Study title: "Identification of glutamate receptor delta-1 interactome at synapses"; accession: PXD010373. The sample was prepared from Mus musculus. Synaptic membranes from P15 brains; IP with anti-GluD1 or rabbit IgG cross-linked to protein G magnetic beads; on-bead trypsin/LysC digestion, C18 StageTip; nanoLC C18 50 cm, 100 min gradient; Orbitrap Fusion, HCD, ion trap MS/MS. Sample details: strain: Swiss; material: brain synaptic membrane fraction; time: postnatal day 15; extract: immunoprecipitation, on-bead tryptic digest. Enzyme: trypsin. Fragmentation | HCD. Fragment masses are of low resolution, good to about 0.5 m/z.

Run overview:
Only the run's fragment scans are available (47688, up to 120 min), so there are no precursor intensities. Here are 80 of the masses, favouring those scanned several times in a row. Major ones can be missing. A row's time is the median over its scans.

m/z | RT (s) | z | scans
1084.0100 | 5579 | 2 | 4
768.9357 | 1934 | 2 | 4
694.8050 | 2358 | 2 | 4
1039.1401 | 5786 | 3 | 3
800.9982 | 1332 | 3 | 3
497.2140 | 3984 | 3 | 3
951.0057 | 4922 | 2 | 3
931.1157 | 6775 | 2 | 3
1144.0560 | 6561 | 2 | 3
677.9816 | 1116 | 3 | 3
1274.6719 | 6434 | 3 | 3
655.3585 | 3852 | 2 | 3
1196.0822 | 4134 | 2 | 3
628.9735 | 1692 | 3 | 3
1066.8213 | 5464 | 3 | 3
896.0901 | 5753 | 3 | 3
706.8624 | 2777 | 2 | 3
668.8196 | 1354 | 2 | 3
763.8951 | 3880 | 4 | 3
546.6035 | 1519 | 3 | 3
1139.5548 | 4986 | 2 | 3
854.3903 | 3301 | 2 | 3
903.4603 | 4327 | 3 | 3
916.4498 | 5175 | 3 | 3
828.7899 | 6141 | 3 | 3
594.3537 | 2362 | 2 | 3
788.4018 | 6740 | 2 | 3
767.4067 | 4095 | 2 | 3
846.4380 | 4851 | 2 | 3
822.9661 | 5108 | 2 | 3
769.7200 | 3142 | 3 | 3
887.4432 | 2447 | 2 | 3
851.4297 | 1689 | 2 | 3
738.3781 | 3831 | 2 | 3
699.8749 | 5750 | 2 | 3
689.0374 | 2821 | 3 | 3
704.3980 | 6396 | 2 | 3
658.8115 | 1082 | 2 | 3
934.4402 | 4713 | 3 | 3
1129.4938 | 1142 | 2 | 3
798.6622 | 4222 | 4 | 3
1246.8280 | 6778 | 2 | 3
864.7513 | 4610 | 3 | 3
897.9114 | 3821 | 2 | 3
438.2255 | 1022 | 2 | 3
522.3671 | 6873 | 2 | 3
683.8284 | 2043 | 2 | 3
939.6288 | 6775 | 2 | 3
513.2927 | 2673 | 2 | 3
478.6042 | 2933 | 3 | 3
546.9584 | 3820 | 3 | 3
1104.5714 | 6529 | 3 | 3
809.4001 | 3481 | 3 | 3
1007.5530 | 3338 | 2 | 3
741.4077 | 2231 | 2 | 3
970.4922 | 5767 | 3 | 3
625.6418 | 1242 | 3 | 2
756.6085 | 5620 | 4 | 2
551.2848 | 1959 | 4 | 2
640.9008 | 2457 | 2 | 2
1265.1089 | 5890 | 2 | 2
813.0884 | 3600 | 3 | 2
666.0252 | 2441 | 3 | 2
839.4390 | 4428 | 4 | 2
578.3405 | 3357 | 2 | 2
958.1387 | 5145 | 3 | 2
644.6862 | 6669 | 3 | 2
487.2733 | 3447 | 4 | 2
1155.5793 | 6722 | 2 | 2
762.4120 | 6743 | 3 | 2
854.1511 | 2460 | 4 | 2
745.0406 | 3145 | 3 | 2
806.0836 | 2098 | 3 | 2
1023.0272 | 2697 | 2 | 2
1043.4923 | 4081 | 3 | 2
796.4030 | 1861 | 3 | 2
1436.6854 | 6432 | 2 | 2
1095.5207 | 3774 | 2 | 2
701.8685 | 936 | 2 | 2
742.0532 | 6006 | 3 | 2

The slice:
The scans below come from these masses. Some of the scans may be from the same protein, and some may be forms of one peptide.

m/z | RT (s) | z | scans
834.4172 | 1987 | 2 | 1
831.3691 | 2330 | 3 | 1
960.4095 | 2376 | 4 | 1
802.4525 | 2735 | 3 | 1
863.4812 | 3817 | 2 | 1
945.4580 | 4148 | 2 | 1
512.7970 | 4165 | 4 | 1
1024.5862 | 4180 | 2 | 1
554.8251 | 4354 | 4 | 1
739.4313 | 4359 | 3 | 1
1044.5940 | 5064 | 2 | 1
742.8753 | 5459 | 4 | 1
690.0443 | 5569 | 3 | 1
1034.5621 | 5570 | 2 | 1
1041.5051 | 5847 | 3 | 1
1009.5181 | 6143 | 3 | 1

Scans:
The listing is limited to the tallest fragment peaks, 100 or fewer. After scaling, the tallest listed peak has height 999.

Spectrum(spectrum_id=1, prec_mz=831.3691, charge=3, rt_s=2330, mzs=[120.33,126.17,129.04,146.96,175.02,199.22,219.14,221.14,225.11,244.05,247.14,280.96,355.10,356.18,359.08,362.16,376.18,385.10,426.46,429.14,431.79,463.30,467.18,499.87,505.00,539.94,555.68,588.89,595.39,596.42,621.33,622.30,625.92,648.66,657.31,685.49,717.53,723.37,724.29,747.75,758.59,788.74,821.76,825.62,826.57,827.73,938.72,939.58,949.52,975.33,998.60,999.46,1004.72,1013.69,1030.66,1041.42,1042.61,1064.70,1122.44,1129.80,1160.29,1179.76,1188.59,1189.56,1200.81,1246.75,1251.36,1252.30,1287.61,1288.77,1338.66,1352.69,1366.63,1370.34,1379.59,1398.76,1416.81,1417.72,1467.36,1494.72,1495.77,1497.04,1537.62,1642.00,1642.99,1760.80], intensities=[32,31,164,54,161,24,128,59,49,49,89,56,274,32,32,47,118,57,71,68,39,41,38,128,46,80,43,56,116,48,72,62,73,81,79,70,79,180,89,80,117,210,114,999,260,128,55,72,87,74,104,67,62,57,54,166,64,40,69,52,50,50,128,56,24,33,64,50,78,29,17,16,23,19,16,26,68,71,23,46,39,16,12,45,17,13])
ID: ESQSEREEFENEFKQQYER [99%]
Labelled peaks:
mz,ion
175.02,y1
467.18,y3
595.39,y4
723.37,y5
426.46,y6^2+
998.60,y7
499.87,y7^2+
621.33,y9^2+
788.74,y18^3+
717.53,b6
975.33,b8
1122.44,b9
1494.72,b12
747.75,b12^2+
821.76,b13^2+
949.52,b15^2+
1013.69,b16^2+
199.22,b2-H2O
825.62,precursor-H2O^3+
120.33,imm F
596.42,y4 iso1
724.29,y5 iso1
999.46,y7 iso1
1495.77,b12 iso1

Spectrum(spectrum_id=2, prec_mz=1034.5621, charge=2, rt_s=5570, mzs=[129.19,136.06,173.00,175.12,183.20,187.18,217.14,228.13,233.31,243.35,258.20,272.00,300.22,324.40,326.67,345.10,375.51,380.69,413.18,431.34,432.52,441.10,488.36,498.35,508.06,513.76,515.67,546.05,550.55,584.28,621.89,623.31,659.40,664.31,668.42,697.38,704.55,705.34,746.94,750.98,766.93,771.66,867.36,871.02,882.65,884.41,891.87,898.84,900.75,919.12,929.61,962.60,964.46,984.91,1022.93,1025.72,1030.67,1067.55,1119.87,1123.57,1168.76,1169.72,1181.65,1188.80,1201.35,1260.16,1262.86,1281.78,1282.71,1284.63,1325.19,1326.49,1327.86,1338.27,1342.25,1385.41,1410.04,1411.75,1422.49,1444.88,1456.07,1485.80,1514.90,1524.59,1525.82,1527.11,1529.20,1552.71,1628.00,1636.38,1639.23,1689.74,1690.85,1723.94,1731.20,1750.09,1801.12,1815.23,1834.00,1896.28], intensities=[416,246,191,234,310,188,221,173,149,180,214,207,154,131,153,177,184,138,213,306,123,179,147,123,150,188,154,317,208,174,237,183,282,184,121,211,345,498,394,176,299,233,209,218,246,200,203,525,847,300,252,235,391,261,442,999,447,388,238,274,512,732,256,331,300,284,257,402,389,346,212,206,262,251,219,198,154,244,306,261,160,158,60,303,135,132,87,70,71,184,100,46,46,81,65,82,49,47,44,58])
ID: LTSELDKLTSLYESLSLR [99%]
Labelled peaks:
mz,ion
175.12,y1
375.51,y3
488.36,y4
704.55,y6
867.36,y7
1067.55,y9
1168.76,y10
1281.78,y11
1410.04,y12
705.34,y12^2+
1524.59,y13
884.41,y15^2+
431.34,b4
659.40,b6
900.75,b8
962.60,y8-H2O
1750.09,y15-NH3
413.18,b4-H2O
882.65,b8-H2O
187.18,a2
1552.71,a14
1025.72,precursor-H2O^2+
136.06,imm Y
432.52,b4 iso1
1282.71,y11 iso1

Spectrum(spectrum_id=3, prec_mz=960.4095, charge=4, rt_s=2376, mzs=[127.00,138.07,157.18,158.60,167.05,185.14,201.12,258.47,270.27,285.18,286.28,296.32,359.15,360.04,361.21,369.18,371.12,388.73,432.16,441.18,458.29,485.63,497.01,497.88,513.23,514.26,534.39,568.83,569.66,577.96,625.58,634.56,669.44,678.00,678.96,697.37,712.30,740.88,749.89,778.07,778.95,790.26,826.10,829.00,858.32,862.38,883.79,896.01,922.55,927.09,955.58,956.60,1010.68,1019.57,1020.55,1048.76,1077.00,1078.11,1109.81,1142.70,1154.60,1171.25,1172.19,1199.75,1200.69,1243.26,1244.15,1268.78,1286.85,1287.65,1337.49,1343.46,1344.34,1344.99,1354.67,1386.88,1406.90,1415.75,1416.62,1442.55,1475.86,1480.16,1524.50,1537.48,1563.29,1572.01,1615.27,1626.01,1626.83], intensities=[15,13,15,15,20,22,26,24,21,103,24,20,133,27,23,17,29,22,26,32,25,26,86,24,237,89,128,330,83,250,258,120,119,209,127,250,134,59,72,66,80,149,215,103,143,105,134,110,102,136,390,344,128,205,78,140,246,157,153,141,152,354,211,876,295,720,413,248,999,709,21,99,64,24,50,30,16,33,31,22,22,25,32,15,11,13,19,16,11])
ID: RQPMPSPSEGSLSSGGMDQGSDAPARDYDGEDSDSPR [99%]
Labelled peaks:
mz,ion
359.15,y3
862.38,y8
790.26,y14^2+
826.10,y15^2+
883.79,y16^2+
927.09,y17^2+
955.58,y18^2+
1019.57,y19^2+
1077.00,y20^2+
1142.70,y21^2+
1171.25,y22^2+
1199.75,y23^2+
1243.26,y24^2+
1286.85,y25^2+
858.32,y25^3+
1343.46,y26^2+
896.01,y26^3+
1386.88,y27^2+
1109.81,y33^3+
285.18,b2
513.23,b4
697.37,b6
441.18,b8^2+
534.39,b10^2+
1154.60,b11
577.96,b11^2+
634.56,b12^2+
1354.67,b13
678.00,b13^2+
749.89,b15^2+
1337.49,b13-NH3
1010.68,b9 or y19-H2O^2+
360.04,y3 iso1
514.26,b4 iso1

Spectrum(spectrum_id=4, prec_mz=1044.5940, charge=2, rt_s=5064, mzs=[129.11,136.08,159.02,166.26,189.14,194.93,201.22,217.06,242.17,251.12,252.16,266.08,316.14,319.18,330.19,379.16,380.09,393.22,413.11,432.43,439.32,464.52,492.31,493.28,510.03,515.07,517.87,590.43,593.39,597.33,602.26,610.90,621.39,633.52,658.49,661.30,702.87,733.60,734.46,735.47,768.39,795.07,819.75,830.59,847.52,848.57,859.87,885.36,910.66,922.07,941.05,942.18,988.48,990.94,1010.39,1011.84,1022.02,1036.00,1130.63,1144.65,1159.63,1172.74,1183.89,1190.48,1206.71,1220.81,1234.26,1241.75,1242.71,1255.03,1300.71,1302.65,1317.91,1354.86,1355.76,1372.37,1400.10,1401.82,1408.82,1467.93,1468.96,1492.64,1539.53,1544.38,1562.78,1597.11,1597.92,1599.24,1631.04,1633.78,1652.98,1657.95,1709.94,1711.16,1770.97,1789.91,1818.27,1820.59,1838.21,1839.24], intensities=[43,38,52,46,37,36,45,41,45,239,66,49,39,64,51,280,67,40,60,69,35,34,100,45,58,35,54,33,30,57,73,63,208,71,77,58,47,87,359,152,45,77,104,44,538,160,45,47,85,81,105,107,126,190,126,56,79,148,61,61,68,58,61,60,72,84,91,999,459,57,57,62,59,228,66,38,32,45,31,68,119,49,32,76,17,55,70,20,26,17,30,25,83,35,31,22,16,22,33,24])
ID: IHQIELIPSDQLVAVISGR [99%]
Labelled peaks:
mz,ion
319.18,y3
602.26,y6
1144.65,y11
1241.75,y12
1354.86,y13
1467.93,y14
1709.94,y16
988.48,y18^2+
251.12,b2
379.16,b3
492.31,b4
621.39,b5
734.46,b6
847.52,b7
910.66,y17-H2O^2+
830.59,b7-NH3
1468.96,b13-H2O
593.39,a5
380.09,b3 iso1
493.28,b4 iso1
735.47,b6 iso1
848.57,b7 iso1
1242.71,y12 iso1
1355.76,y13 iso1

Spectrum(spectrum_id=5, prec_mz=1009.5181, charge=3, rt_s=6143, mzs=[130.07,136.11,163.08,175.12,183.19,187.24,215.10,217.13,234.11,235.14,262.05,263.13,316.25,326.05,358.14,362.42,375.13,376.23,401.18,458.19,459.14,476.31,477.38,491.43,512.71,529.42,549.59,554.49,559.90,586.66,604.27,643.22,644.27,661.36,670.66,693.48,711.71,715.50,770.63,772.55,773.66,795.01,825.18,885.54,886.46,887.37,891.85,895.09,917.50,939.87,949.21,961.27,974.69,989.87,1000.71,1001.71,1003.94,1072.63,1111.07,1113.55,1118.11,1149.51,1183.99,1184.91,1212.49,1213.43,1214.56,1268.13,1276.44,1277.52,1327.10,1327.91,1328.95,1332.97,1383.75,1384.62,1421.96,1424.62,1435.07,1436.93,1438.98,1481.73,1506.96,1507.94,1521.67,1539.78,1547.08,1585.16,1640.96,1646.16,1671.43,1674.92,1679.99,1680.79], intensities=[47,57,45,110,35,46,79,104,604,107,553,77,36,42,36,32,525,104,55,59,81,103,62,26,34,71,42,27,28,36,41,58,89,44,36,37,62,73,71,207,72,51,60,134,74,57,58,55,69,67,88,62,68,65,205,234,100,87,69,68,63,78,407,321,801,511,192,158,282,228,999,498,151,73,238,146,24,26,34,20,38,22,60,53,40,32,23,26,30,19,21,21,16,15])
ID: NFITQGPYENRTVYETLDIGWQLLR [99%]
Labelled peaks:
mz,ion
175.12,y1
401.18,y3
529.42,y4
715.50,y5
772.55,y6
885.54,y7
1000.71,y8
1113.55,y9
1506.96,y12
1183.99,y19^2+
1212.49,y20^2+
1276.44,y21^2+
1327.10,y22^2+
262.05,b2
375.13,b3
476.31,b4
604.27,b5
661.36,b6
458.19,b4-H2O
459.14,b4-NH3
644.27,b6-NH3
234.11,a2
1003.94,precursor-H2O^3+
136.11,imm Y
376.23,b3 iso1
773.66,y6 iso1
886.46,y7 iso1
1507.94,y12 iso1

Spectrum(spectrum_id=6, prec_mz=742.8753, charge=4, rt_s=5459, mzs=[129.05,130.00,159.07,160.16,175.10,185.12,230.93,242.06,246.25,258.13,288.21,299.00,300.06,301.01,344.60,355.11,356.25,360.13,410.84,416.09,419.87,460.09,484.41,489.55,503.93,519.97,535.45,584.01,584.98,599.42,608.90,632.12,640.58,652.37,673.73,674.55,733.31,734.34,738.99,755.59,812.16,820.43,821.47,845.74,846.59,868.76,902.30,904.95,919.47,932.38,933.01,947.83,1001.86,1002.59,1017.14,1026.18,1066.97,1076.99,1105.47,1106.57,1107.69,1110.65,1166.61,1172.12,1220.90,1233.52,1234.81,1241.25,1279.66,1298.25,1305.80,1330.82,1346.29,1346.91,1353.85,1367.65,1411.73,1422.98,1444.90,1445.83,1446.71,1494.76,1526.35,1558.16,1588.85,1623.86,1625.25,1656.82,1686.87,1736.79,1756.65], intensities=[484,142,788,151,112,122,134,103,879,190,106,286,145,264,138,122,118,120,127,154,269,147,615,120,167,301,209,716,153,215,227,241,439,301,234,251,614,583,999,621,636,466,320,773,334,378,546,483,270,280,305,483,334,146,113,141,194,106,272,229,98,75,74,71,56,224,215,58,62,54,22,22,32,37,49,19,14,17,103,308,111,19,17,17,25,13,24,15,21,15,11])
ID: KESVAHWEAQITEIIQWVSDEKDAR [99%]
Labelled peaks:
mz,ion
175.10,y1
246.25,y2
489.55,y4
733.31,y6
820.43,y7
919.47,y8
1105.47,y9
1233.52,y10
1346.91,y11
1588.85,y13
845.74,y14^2+
902.30,y15^2+
1001.86,y17^2+
947.83,y24^3+
258.13,b2
652.37,b6
419.87,b7^2+
484.41,b8^2+
519.97,b9^2+
1166.61,b10
584.01,b10^2+
1279.66,b11
640.58,b11^2+
755.59,b13^2+
812.16,b14^2+
868.76,b15^2+
410.84,y7^2+ or b7-H2O^2+
932.38,b16^2+ or b24^3+
159.07,imm W
1106.57,y9 iso1

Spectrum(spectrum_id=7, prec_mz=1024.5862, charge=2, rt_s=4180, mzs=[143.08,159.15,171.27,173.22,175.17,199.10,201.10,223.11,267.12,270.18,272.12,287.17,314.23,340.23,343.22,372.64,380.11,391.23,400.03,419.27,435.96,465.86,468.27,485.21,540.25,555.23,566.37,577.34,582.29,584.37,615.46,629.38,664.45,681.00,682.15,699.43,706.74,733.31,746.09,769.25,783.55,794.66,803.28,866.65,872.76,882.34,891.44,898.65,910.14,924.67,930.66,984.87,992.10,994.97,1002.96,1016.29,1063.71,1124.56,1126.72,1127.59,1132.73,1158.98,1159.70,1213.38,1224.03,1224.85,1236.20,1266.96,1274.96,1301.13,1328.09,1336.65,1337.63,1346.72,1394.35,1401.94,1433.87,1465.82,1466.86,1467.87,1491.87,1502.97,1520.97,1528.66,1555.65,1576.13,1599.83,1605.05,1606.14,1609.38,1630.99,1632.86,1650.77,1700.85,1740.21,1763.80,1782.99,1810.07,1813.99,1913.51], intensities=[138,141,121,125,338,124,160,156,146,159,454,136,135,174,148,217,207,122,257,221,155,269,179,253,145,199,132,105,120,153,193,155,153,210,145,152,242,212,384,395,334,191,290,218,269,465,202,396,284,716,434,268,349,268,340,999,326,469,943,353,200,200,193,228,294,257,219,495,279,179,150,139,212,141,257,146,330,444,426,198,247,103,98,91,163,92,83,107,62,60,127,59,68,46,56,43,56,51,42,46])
ID: TVSGVNGPLVILDHVKFPR [99%]
Labelled peaks:
mz,ion
175.17,y1
272.12,y2
419.27,y3
783.55,y6
898.65,y7
1124.56,y9
1224.03,y10
1336.65,y11
1433.87,y12
746.09,y13^2+
1605.05,y14
803.28,y14^2+
201.10,b2
615.46,b7
629.38,y5-NH3
270.18,b3-H2O
540.25,b6-H2O
1132.73,b12-H2O
173.22,a2
924.67,b10 or y17^2+
1224.85,y10 iso1
1606.14,y14 iso1

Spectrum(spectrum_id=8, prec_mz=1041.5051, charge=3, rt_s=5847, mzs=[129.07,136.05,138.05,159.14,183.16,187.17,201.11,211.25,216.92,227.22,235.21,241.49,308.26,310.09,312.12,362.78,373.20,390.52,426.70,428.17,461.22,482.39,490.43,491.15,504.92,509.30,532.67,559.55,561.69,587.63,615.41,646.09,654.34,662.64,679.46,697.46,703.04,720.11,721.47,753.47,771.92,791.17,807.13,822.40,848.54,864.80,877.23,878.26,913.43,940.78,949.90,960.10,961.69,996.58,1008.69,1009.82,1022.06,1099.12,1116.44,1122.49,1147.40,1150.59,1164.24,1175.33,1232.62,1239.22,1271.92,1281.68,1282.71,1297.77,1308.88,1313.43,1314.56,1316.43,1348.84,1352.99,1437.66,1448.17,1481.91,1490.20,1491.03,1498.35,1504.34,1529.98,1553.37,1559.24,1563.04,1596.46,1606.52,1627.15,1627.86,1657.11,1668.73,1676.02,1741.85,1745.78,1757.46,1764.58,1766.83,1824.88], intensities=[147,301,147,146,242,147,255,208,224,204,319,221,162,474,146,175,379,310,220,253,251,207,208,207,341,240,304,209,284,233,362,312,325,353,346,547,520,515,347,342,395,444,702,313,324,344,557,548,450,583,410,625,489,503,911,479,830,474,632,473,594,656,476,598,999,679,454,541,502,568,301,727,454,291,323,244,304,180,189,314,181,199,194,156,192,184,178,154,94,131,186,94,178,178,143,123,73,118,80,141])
ID: KSKDVVDYSEENFAIVFAAMGVNMETAR picked at isotope +1 [75%]
Labelled peaks:
mz,ion
721.47,y6
877.23,y8
1008.69,y9
504.92,y9^2+
1150.59,y11
1297.77,y12
791.17,y15^2+
864.80,y16^2+
807.13,b14^2+
1824.88,b16
913.43,b16^2+
1022.06,b18^2+
136.05,imm Y
1009.82,y9 iso1

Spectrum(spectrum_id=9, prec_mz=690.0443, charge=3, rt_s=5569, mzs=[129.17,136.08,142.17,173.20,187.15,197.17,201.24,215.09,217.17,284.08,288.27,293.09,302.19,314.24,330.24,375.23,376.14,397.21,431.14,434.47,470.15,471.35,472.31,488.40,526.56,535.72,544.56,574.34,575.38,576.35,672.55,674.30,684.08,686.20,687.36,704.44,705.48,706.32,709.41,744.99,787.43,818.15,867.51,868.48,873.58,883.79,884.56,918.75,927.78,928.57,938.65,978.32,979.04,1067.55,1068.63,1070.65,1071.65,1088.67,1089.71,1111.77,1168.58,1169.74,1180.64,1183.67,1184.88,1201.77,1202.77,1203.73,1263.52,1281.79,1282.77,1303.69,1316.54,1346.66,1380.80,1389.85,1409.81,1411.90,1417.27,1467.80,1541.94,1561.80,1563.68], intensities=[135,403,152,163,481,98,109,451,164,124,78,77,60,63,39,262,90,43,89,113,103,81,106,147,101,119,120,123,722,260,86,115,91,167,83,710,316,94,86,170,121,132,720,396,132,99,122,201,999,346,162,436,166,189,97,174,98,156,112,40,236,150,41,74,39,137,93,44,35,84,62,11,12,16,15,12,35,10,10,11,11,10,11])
Same neutral mass as scan 2, at another charge and at about the same time. Recurring here: scan 2's y3, y4, y6, y7, y9, y10, y11 and y12.
ID: LTSELDKLTSLYESLSLR [99%]
Labelled peaks:
mz,ion
375.23,y3
488.40,y4
575.38,y5
704.44,y6
867.51,y7
434.47,y7^2+
1067.55,y9
1168.58,y10
1281.79,y11
1409.81,y12
927.78,y16^2+
978.32,y17^2+
215.09,b2
302.19,b3
431.14,b4
330.24,b6^2+
787.43,b7
1088.67,b10
1201.77,b11
918.75,y16-H2O^2+
197.17,b2-H2O
284.08,b3-H2O
1183.67,b11-H2O
938.65,b17-H2O^2+
187.15,a2
684.08,precursor-H2O^3+
136.08,imm Y
376.14,y3 iso1
576.35,y5 iso1
868.48,y7 iso1
1068.63,y9 iso1
1089.71,b10 iso1
1169.74,y10 iso1
1202.77,b11 iso1
1282.77,y11 iso1

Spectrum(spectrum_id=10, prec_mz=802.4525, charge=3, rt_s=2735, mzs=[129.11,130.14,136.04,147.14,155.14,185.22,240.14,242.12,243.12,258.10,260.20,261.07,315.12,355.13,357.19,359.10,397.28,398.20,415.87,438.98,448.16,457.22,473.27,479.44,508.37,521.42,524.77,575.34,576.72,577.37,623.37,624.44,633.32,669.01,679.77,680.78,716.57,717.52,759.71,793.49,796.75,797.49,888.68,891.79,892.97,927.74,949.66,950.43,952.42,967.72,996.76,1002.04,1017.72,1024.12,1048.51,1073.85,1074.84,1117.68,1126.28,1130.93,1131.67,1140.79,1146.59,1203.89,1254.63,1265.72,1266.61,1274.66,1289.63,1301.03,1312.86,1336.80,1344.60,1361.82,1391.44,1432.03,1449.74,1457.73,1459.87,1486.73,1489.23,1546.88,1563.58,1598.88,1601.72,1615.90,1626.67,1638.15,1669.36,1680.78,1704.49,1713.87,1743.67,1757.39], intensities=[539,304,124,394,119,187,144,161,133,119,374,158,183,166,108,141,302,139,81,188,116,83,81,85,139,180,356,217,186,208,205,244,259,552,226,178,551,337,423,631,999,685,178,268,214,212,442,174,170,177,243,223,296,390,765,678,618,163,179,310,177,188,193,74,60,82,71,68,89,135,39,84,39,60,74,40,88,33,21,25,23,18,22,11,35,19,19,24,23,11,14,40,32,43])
ID: KELHDSEGQQLALNKEILVLK [99%]
Labelled peaks:
mz,ion
147.14,y1
260.20,y2
359.10,y3
1140.79,y10
949.66,y17^2+
258.10,b2
508.37,b4
623.37,b5
576.72,b10^2+
1265.72,b11
633.32,b11^2+
1336.80,b12
669.01,b12^2+
1449.74,b13
1563.58,b14
967.72,b17^2+
1024.12,b18^2+
1073.85,b19^2+
129.11,y1-H2O
242.12,y2-H2O
240.14,b2-H2O
624.44,b11-H2O^2+
796.75,precursor-H2O^3+
1266.61,b11 iso1

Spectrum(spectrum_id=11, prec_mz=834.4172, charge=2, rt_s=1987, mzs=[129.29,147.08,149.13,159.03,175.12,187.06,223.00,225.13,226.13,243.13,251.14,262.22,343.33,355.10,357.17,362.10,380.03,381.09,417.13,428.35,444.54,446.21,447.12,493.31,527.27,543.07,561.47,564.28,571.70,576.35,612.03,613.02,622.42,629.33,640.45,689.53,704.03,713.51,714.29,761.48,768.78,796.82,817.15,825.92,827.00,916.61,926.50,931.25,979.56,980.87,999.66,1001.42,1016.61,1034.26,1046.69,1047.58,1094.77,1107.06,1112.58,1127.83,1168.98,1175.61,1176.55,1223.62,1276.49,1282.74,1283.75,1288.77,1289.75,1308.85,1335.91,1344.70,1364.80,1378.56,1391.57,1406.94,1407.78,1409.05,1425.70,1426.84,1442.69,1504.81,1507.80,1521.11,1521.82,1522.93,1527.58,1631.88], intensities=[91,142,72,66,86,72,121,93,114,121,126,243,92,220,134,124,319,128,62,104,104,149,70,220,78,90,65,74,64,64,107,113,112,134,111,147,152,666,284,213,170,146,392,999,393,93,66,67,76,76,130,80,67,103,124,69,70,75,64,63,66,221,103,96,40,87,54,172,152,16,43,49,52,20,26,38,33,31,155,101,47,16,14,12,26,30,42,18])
ID: NQHLEEEVKDLADK [99%]
Labelled peaks:
mz,ion
147.08,y1
262.22,y2
446.21,y4
561.47,y5
689.53,y6
1046.69,y9
1175.61,y10
1288.77,y11
1425.70,y12
713.51,y12^2+
243.13,b2
380.03,b3
493.31,b4
622.42,b5
979.56,b8
612.03,b10^2+
1335.91,b11
1406.94,b12
704.03,b12^2+
1521.82,b13
761.48,b13^2+
428.35,y4-H2O
225.13,b2-H2O
226.13,b2-NH3
362.10,b3-H2O
1504.81,b13-NH3
1047.58,y9 iso1
1176.55,y10 iso1
1289.75,y11 iso1
1426.84,y12 iso1
1522.93,b13 iso1

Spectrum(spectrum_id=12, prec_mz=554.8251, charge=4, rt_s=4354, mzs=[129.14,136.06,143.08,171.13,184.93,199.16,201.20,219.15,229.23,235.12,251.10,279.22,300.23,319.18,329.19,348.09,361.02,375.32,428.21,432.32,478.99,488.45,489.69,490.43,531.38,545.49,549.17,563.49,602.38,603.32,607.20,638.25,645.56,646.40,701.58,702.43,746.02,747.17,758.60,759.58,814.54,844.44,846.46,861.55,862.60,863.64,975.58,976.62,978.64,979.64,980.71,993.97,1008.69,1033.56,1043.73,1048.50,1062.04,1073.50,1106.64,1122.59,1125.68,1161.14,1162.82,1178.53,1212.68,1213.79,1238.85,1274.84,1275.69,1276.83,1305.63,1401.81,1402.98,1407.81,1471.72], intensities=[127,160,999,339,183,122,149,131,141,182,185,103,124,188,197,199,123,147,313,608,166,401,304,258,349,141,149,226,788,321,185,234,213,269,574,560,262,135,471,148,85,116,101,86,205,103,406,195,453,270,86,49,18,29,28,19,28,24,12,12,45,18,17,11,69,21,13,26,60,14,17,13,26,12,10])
Against scan 4, the neutral mass is about 128.10 Da heavier. Recurring here: that scan's y3 and y6. Moved by the same mass: scan 4's b6 to 862.60 (b7 here), b7 to 975.58 (b8 here).
ID: KIHQIELIPSDQLVAVISGR [99%]
Labelled peaks:
mz,ion
319.18,y3
432.32,y4
531.38,y5
602.38,y6
701.58,y7
814.54,y8
375.32,b6^2+
862.60,b7
975.58,b8
488.45,b8^2+
1274.84,b11
638.25,b11^2+
1402.98,b12
758.60,b13^2+
603.32,y6 iso1
863.64,b7 iso1
976.62,b8 iso1

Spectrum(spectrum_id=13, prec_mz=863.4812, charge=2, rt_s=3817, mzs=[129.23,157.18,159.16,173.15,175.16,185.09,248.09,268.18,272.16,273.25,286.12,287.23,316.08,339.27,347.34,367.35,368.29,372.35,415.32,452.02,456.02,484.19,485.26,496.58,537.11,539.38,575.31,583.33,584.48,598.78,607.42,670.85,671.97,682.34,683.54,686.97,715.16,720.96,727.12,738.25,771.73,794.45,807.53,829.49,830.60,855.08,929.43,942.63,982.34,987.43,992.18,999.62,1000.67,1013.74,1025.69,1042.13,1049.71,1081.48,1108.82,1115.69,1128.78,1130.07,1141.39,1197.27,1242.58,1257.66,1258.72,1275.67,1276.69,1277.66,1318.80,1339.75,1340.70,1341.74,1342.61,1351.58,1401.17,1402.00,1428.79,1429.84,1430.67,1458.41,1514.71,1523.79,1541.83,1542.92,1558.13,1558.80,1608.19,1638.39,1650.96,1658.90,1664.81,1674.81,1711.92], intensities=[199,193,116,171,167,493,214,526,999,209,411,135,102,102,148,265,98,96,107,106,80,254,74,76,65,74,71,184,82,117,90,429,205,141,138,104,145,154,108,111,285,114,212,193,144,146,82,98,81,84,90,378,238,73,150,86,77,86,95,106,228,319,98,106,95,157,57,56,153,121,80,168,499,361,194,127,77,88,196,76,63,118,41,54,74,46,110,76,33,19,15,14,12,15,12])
ID: IALGNEEGLFVVHVTK [99%]
Labelled peaks:
mz,ion
248.09,y2
347.34,y3
484.19,y4
583.33,y5
682.34,y6
829.49,y7
942.63,y8
999.62,y9
1128.78,y10
1257.66,y11
1428.79,y13
715.16,y13^2+
1541.83,y14
185.09,b2
1242.58,b12
1523.79,y14-H2O
157.18,a2
485.26,y4 iso1
584.48,y5 iso1
1000.67,y9 iso1
1258.72,y11 iso1
1429.84,y13 iso1
1542.92,y14 iso1

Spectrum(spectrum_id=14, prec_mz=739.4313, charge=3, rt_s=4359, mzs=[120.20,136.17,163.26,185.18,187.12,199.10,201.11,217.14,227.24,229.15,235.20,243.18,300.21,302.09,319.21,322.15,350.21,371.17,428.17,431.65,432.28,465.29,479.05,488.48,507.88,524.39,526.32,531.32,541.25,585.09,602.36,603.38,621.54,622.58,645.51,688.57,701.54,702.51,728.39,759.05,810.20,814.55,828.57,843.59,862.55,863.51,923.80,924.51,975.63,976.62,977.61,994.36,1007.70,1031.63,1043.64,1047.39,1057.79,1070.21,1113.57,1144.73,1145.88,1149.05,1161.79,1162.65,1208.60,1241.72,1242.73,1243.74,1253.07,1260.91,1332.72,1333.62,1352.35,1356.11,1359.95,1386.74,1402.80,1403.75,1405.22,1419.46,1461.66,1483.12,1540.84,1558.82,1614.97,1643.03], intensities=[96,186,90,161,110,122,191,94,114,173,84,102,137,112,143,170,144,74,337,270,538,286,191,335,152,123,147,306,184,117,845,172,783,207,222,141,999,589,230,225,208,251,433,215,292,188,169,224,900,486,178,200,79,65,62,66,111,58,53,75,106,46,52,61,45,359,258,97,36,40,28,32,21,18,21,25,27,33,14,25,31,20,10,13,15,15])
Same neutral mass as scan 12, in a different charge state and at about the same time. The peaks in common include scan 12's b8^2+, b12, y3, y4, y5, y6, y7 and y8.
ID: KIHQIELIPSDQLVAVISGR [99%]
Labelled peaks:
mz,ion
319.21,y3
432.28,y4
531.32,y5
602.36,y6
701.54,y7
814.55,y8
1144.73,y11
1241.72,y12
621.54,y12^2+
862.55,b7
431.65,b7^2+
975.63,b8
488.48,b8^2+
1402.80,b12
1614.97,b14
843.59,b15^2+
924.51,y9-H2O
702.51,y7 iso1
863.51,b7 iso1
976.62,b8 iso1
1242.73,y12 iso1

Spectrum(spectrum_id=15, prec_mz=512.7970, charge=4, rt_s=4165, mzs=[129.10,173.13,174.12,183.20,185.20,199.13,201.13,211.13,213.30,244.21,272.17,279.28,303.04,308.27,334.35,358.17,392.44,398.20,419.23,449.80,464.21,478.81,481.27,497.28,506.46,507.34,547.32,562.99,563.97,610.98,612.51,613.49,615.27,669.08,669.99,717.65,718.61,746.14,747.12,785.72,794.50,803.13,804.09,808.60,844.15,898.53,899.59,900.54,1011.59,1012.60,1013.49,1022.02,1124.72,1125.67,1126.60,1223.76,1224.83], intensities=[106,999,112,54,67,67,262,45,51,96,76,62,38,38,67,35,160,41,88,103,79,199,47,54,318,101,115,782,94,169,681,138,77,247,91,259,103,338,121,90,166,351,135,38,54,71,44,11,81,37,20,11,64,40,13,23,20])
The same neutral mass as scan 7, in a different charge state and at about the same time. Shared peaks include that scan's b7, y2, y3, y7, y9, y10, y13^2+ and y14^2+.
ID: TVSGVNGPLVILDHVKFPR [99%]
Labelled peaks:
mz,ion
272.17,y2
419.23,y3
547.32,y4
392.44,y6^2+
898.53,y7
449.80,y7^2+
1011.59,y8
506.46,y8^2+
1124.72,y9
562.99,y9^2+
1223.76,y10
612.51,y10^2+
669.08,y11^2+
717.65,y12^2+
478.81,y12^3+
746.14,y13^2+
803.13,y14^2+
201.13,b2
615.27,b7
183.20,b2-H2O
173.13,a2
899.59,y7 iso1
1012.60,y8 iso1
1125.67,y9 iso1
1224.83,y10 iso1

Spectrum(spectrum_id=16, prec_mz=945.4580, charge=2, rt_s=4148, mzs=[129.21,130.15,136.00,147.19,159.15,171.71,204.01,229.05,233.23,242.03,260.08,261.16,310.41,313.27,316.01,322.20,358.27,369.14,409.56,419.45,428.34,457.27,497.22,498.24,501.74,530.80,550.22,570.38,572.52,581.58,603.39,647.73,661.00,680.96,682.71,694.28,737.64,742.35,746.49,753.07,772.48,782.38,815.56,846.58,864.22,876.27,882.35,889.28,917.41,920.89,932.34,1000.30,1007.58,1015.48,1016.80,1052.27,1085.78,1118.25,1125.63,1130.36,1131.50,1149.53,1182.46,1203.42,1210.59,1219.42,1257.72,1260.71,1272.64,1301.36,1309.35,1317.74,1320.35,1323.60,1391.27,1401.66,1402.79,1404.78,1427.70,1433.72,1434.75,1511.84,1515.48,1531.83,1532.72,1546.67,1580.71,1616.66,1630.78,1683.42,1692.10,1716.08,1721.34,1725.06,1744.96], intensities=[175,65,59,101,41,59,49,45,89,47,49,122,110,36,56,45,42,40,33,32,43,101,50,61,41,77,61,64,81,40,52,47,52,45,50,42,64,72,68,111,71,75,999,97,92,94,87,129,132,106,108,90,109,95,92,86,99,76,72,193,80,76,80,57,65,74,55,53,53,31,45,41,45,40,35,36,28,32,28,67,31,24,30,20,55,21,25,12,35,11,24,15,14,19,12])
ID: LFPMSALDGRETDFYK [99%]
Labelled peaks:
mz,ion
147.19,y1
310.41,y2
457.27,y3
572.52,y4
1015.48,y8
1130.36,y9
1401.66,y12
1532.72,y13
815.56,y14^2+
889.28,y15^2+
261.16,b2
358.27,b3
932.34,b9
1433.72,b13
1580.71,b14
129.21,y1-H2O
742.35,b7-H2O
233.23,a2
136.00,imm Y
1131.50,y9 iso1
1402.79,y12 iso1
1434.75,b13 iso1

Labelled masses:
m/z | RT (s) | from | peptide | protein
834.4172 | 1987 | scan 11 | NQHLEEEVKDLADK | Cdc42bpa
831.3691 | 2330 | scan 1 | ESQSEREEFENEFKQQYER | Cdc42bpa
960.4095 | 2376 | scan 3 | RQPMPSPSEGSLSSGGMDQGSDAPARDYDGEDSDSPR | Cdc42bpa
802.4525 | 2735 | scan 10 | KELHDSEGQQLALNKEILVLK | Cdc42bpa
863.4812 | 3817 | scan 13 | IALGNEEGLFVVHVTK | Cdc42bpa
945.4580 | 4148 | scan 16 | LFPMSALDGRETDFYK | Cdc42bpa
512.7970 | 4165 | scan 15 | TVSGVNGPLVILDHVKFPR | Atp6v1b2
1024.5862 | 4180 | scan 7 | TVSGVNGPLVILDHVKFPR | Atp6v1b2
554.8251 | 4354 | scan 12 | KIHQIELIPSDQLVAVISGR | Cdc42bpa
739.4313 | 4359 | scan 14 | KIHQIELIPSDQLVAVISGR | Cdc42bpa
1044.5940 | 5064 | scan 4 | IHQIELIPSDQLVAVISGR | Cdc42bpa
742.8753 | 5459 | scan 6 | KESVAHWEAQITEIIQWVSDEKDAR | Cdc42bpa
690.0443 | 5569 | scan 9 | LTSELDKLTSLYESLSLR | Cdc42bpa
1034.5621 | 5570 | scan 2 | LTSELDKLTSLYESLSLR | Cdc42bpa
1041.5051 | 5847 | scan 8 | KSKDVVDYSEENFAIVFAAMGVNMETAR picked at isotope +1 (uncertain) | Atp6v1b2, if the peptide is right
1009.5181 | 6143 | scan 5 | NFITQGPYENRTVYETLDIGWQLLR | Atp6v1b2

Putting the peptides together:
- Scans 1, 2, 3, 4, 6, 9, 10, 11, 12, 13, 14 and 16: 10 peptides of Serine/threonine-protein kinase MRCK alpha (Cdc42bpa, Q3UU96). These scans cover residues 720-740, 749-767, 779-835, 1228-1243, 1254-1273, 1279-1294 and 1646-1682 of its 1719 residues.
- Scans 5, 7 and 15: 2 peptides of V-type proton ATPase subunit B, brain isoform (Atp6v1b2, P62814). These scans cover residues 49-67 and 461-485 of its 511 residues. Scan 8 may belong here too.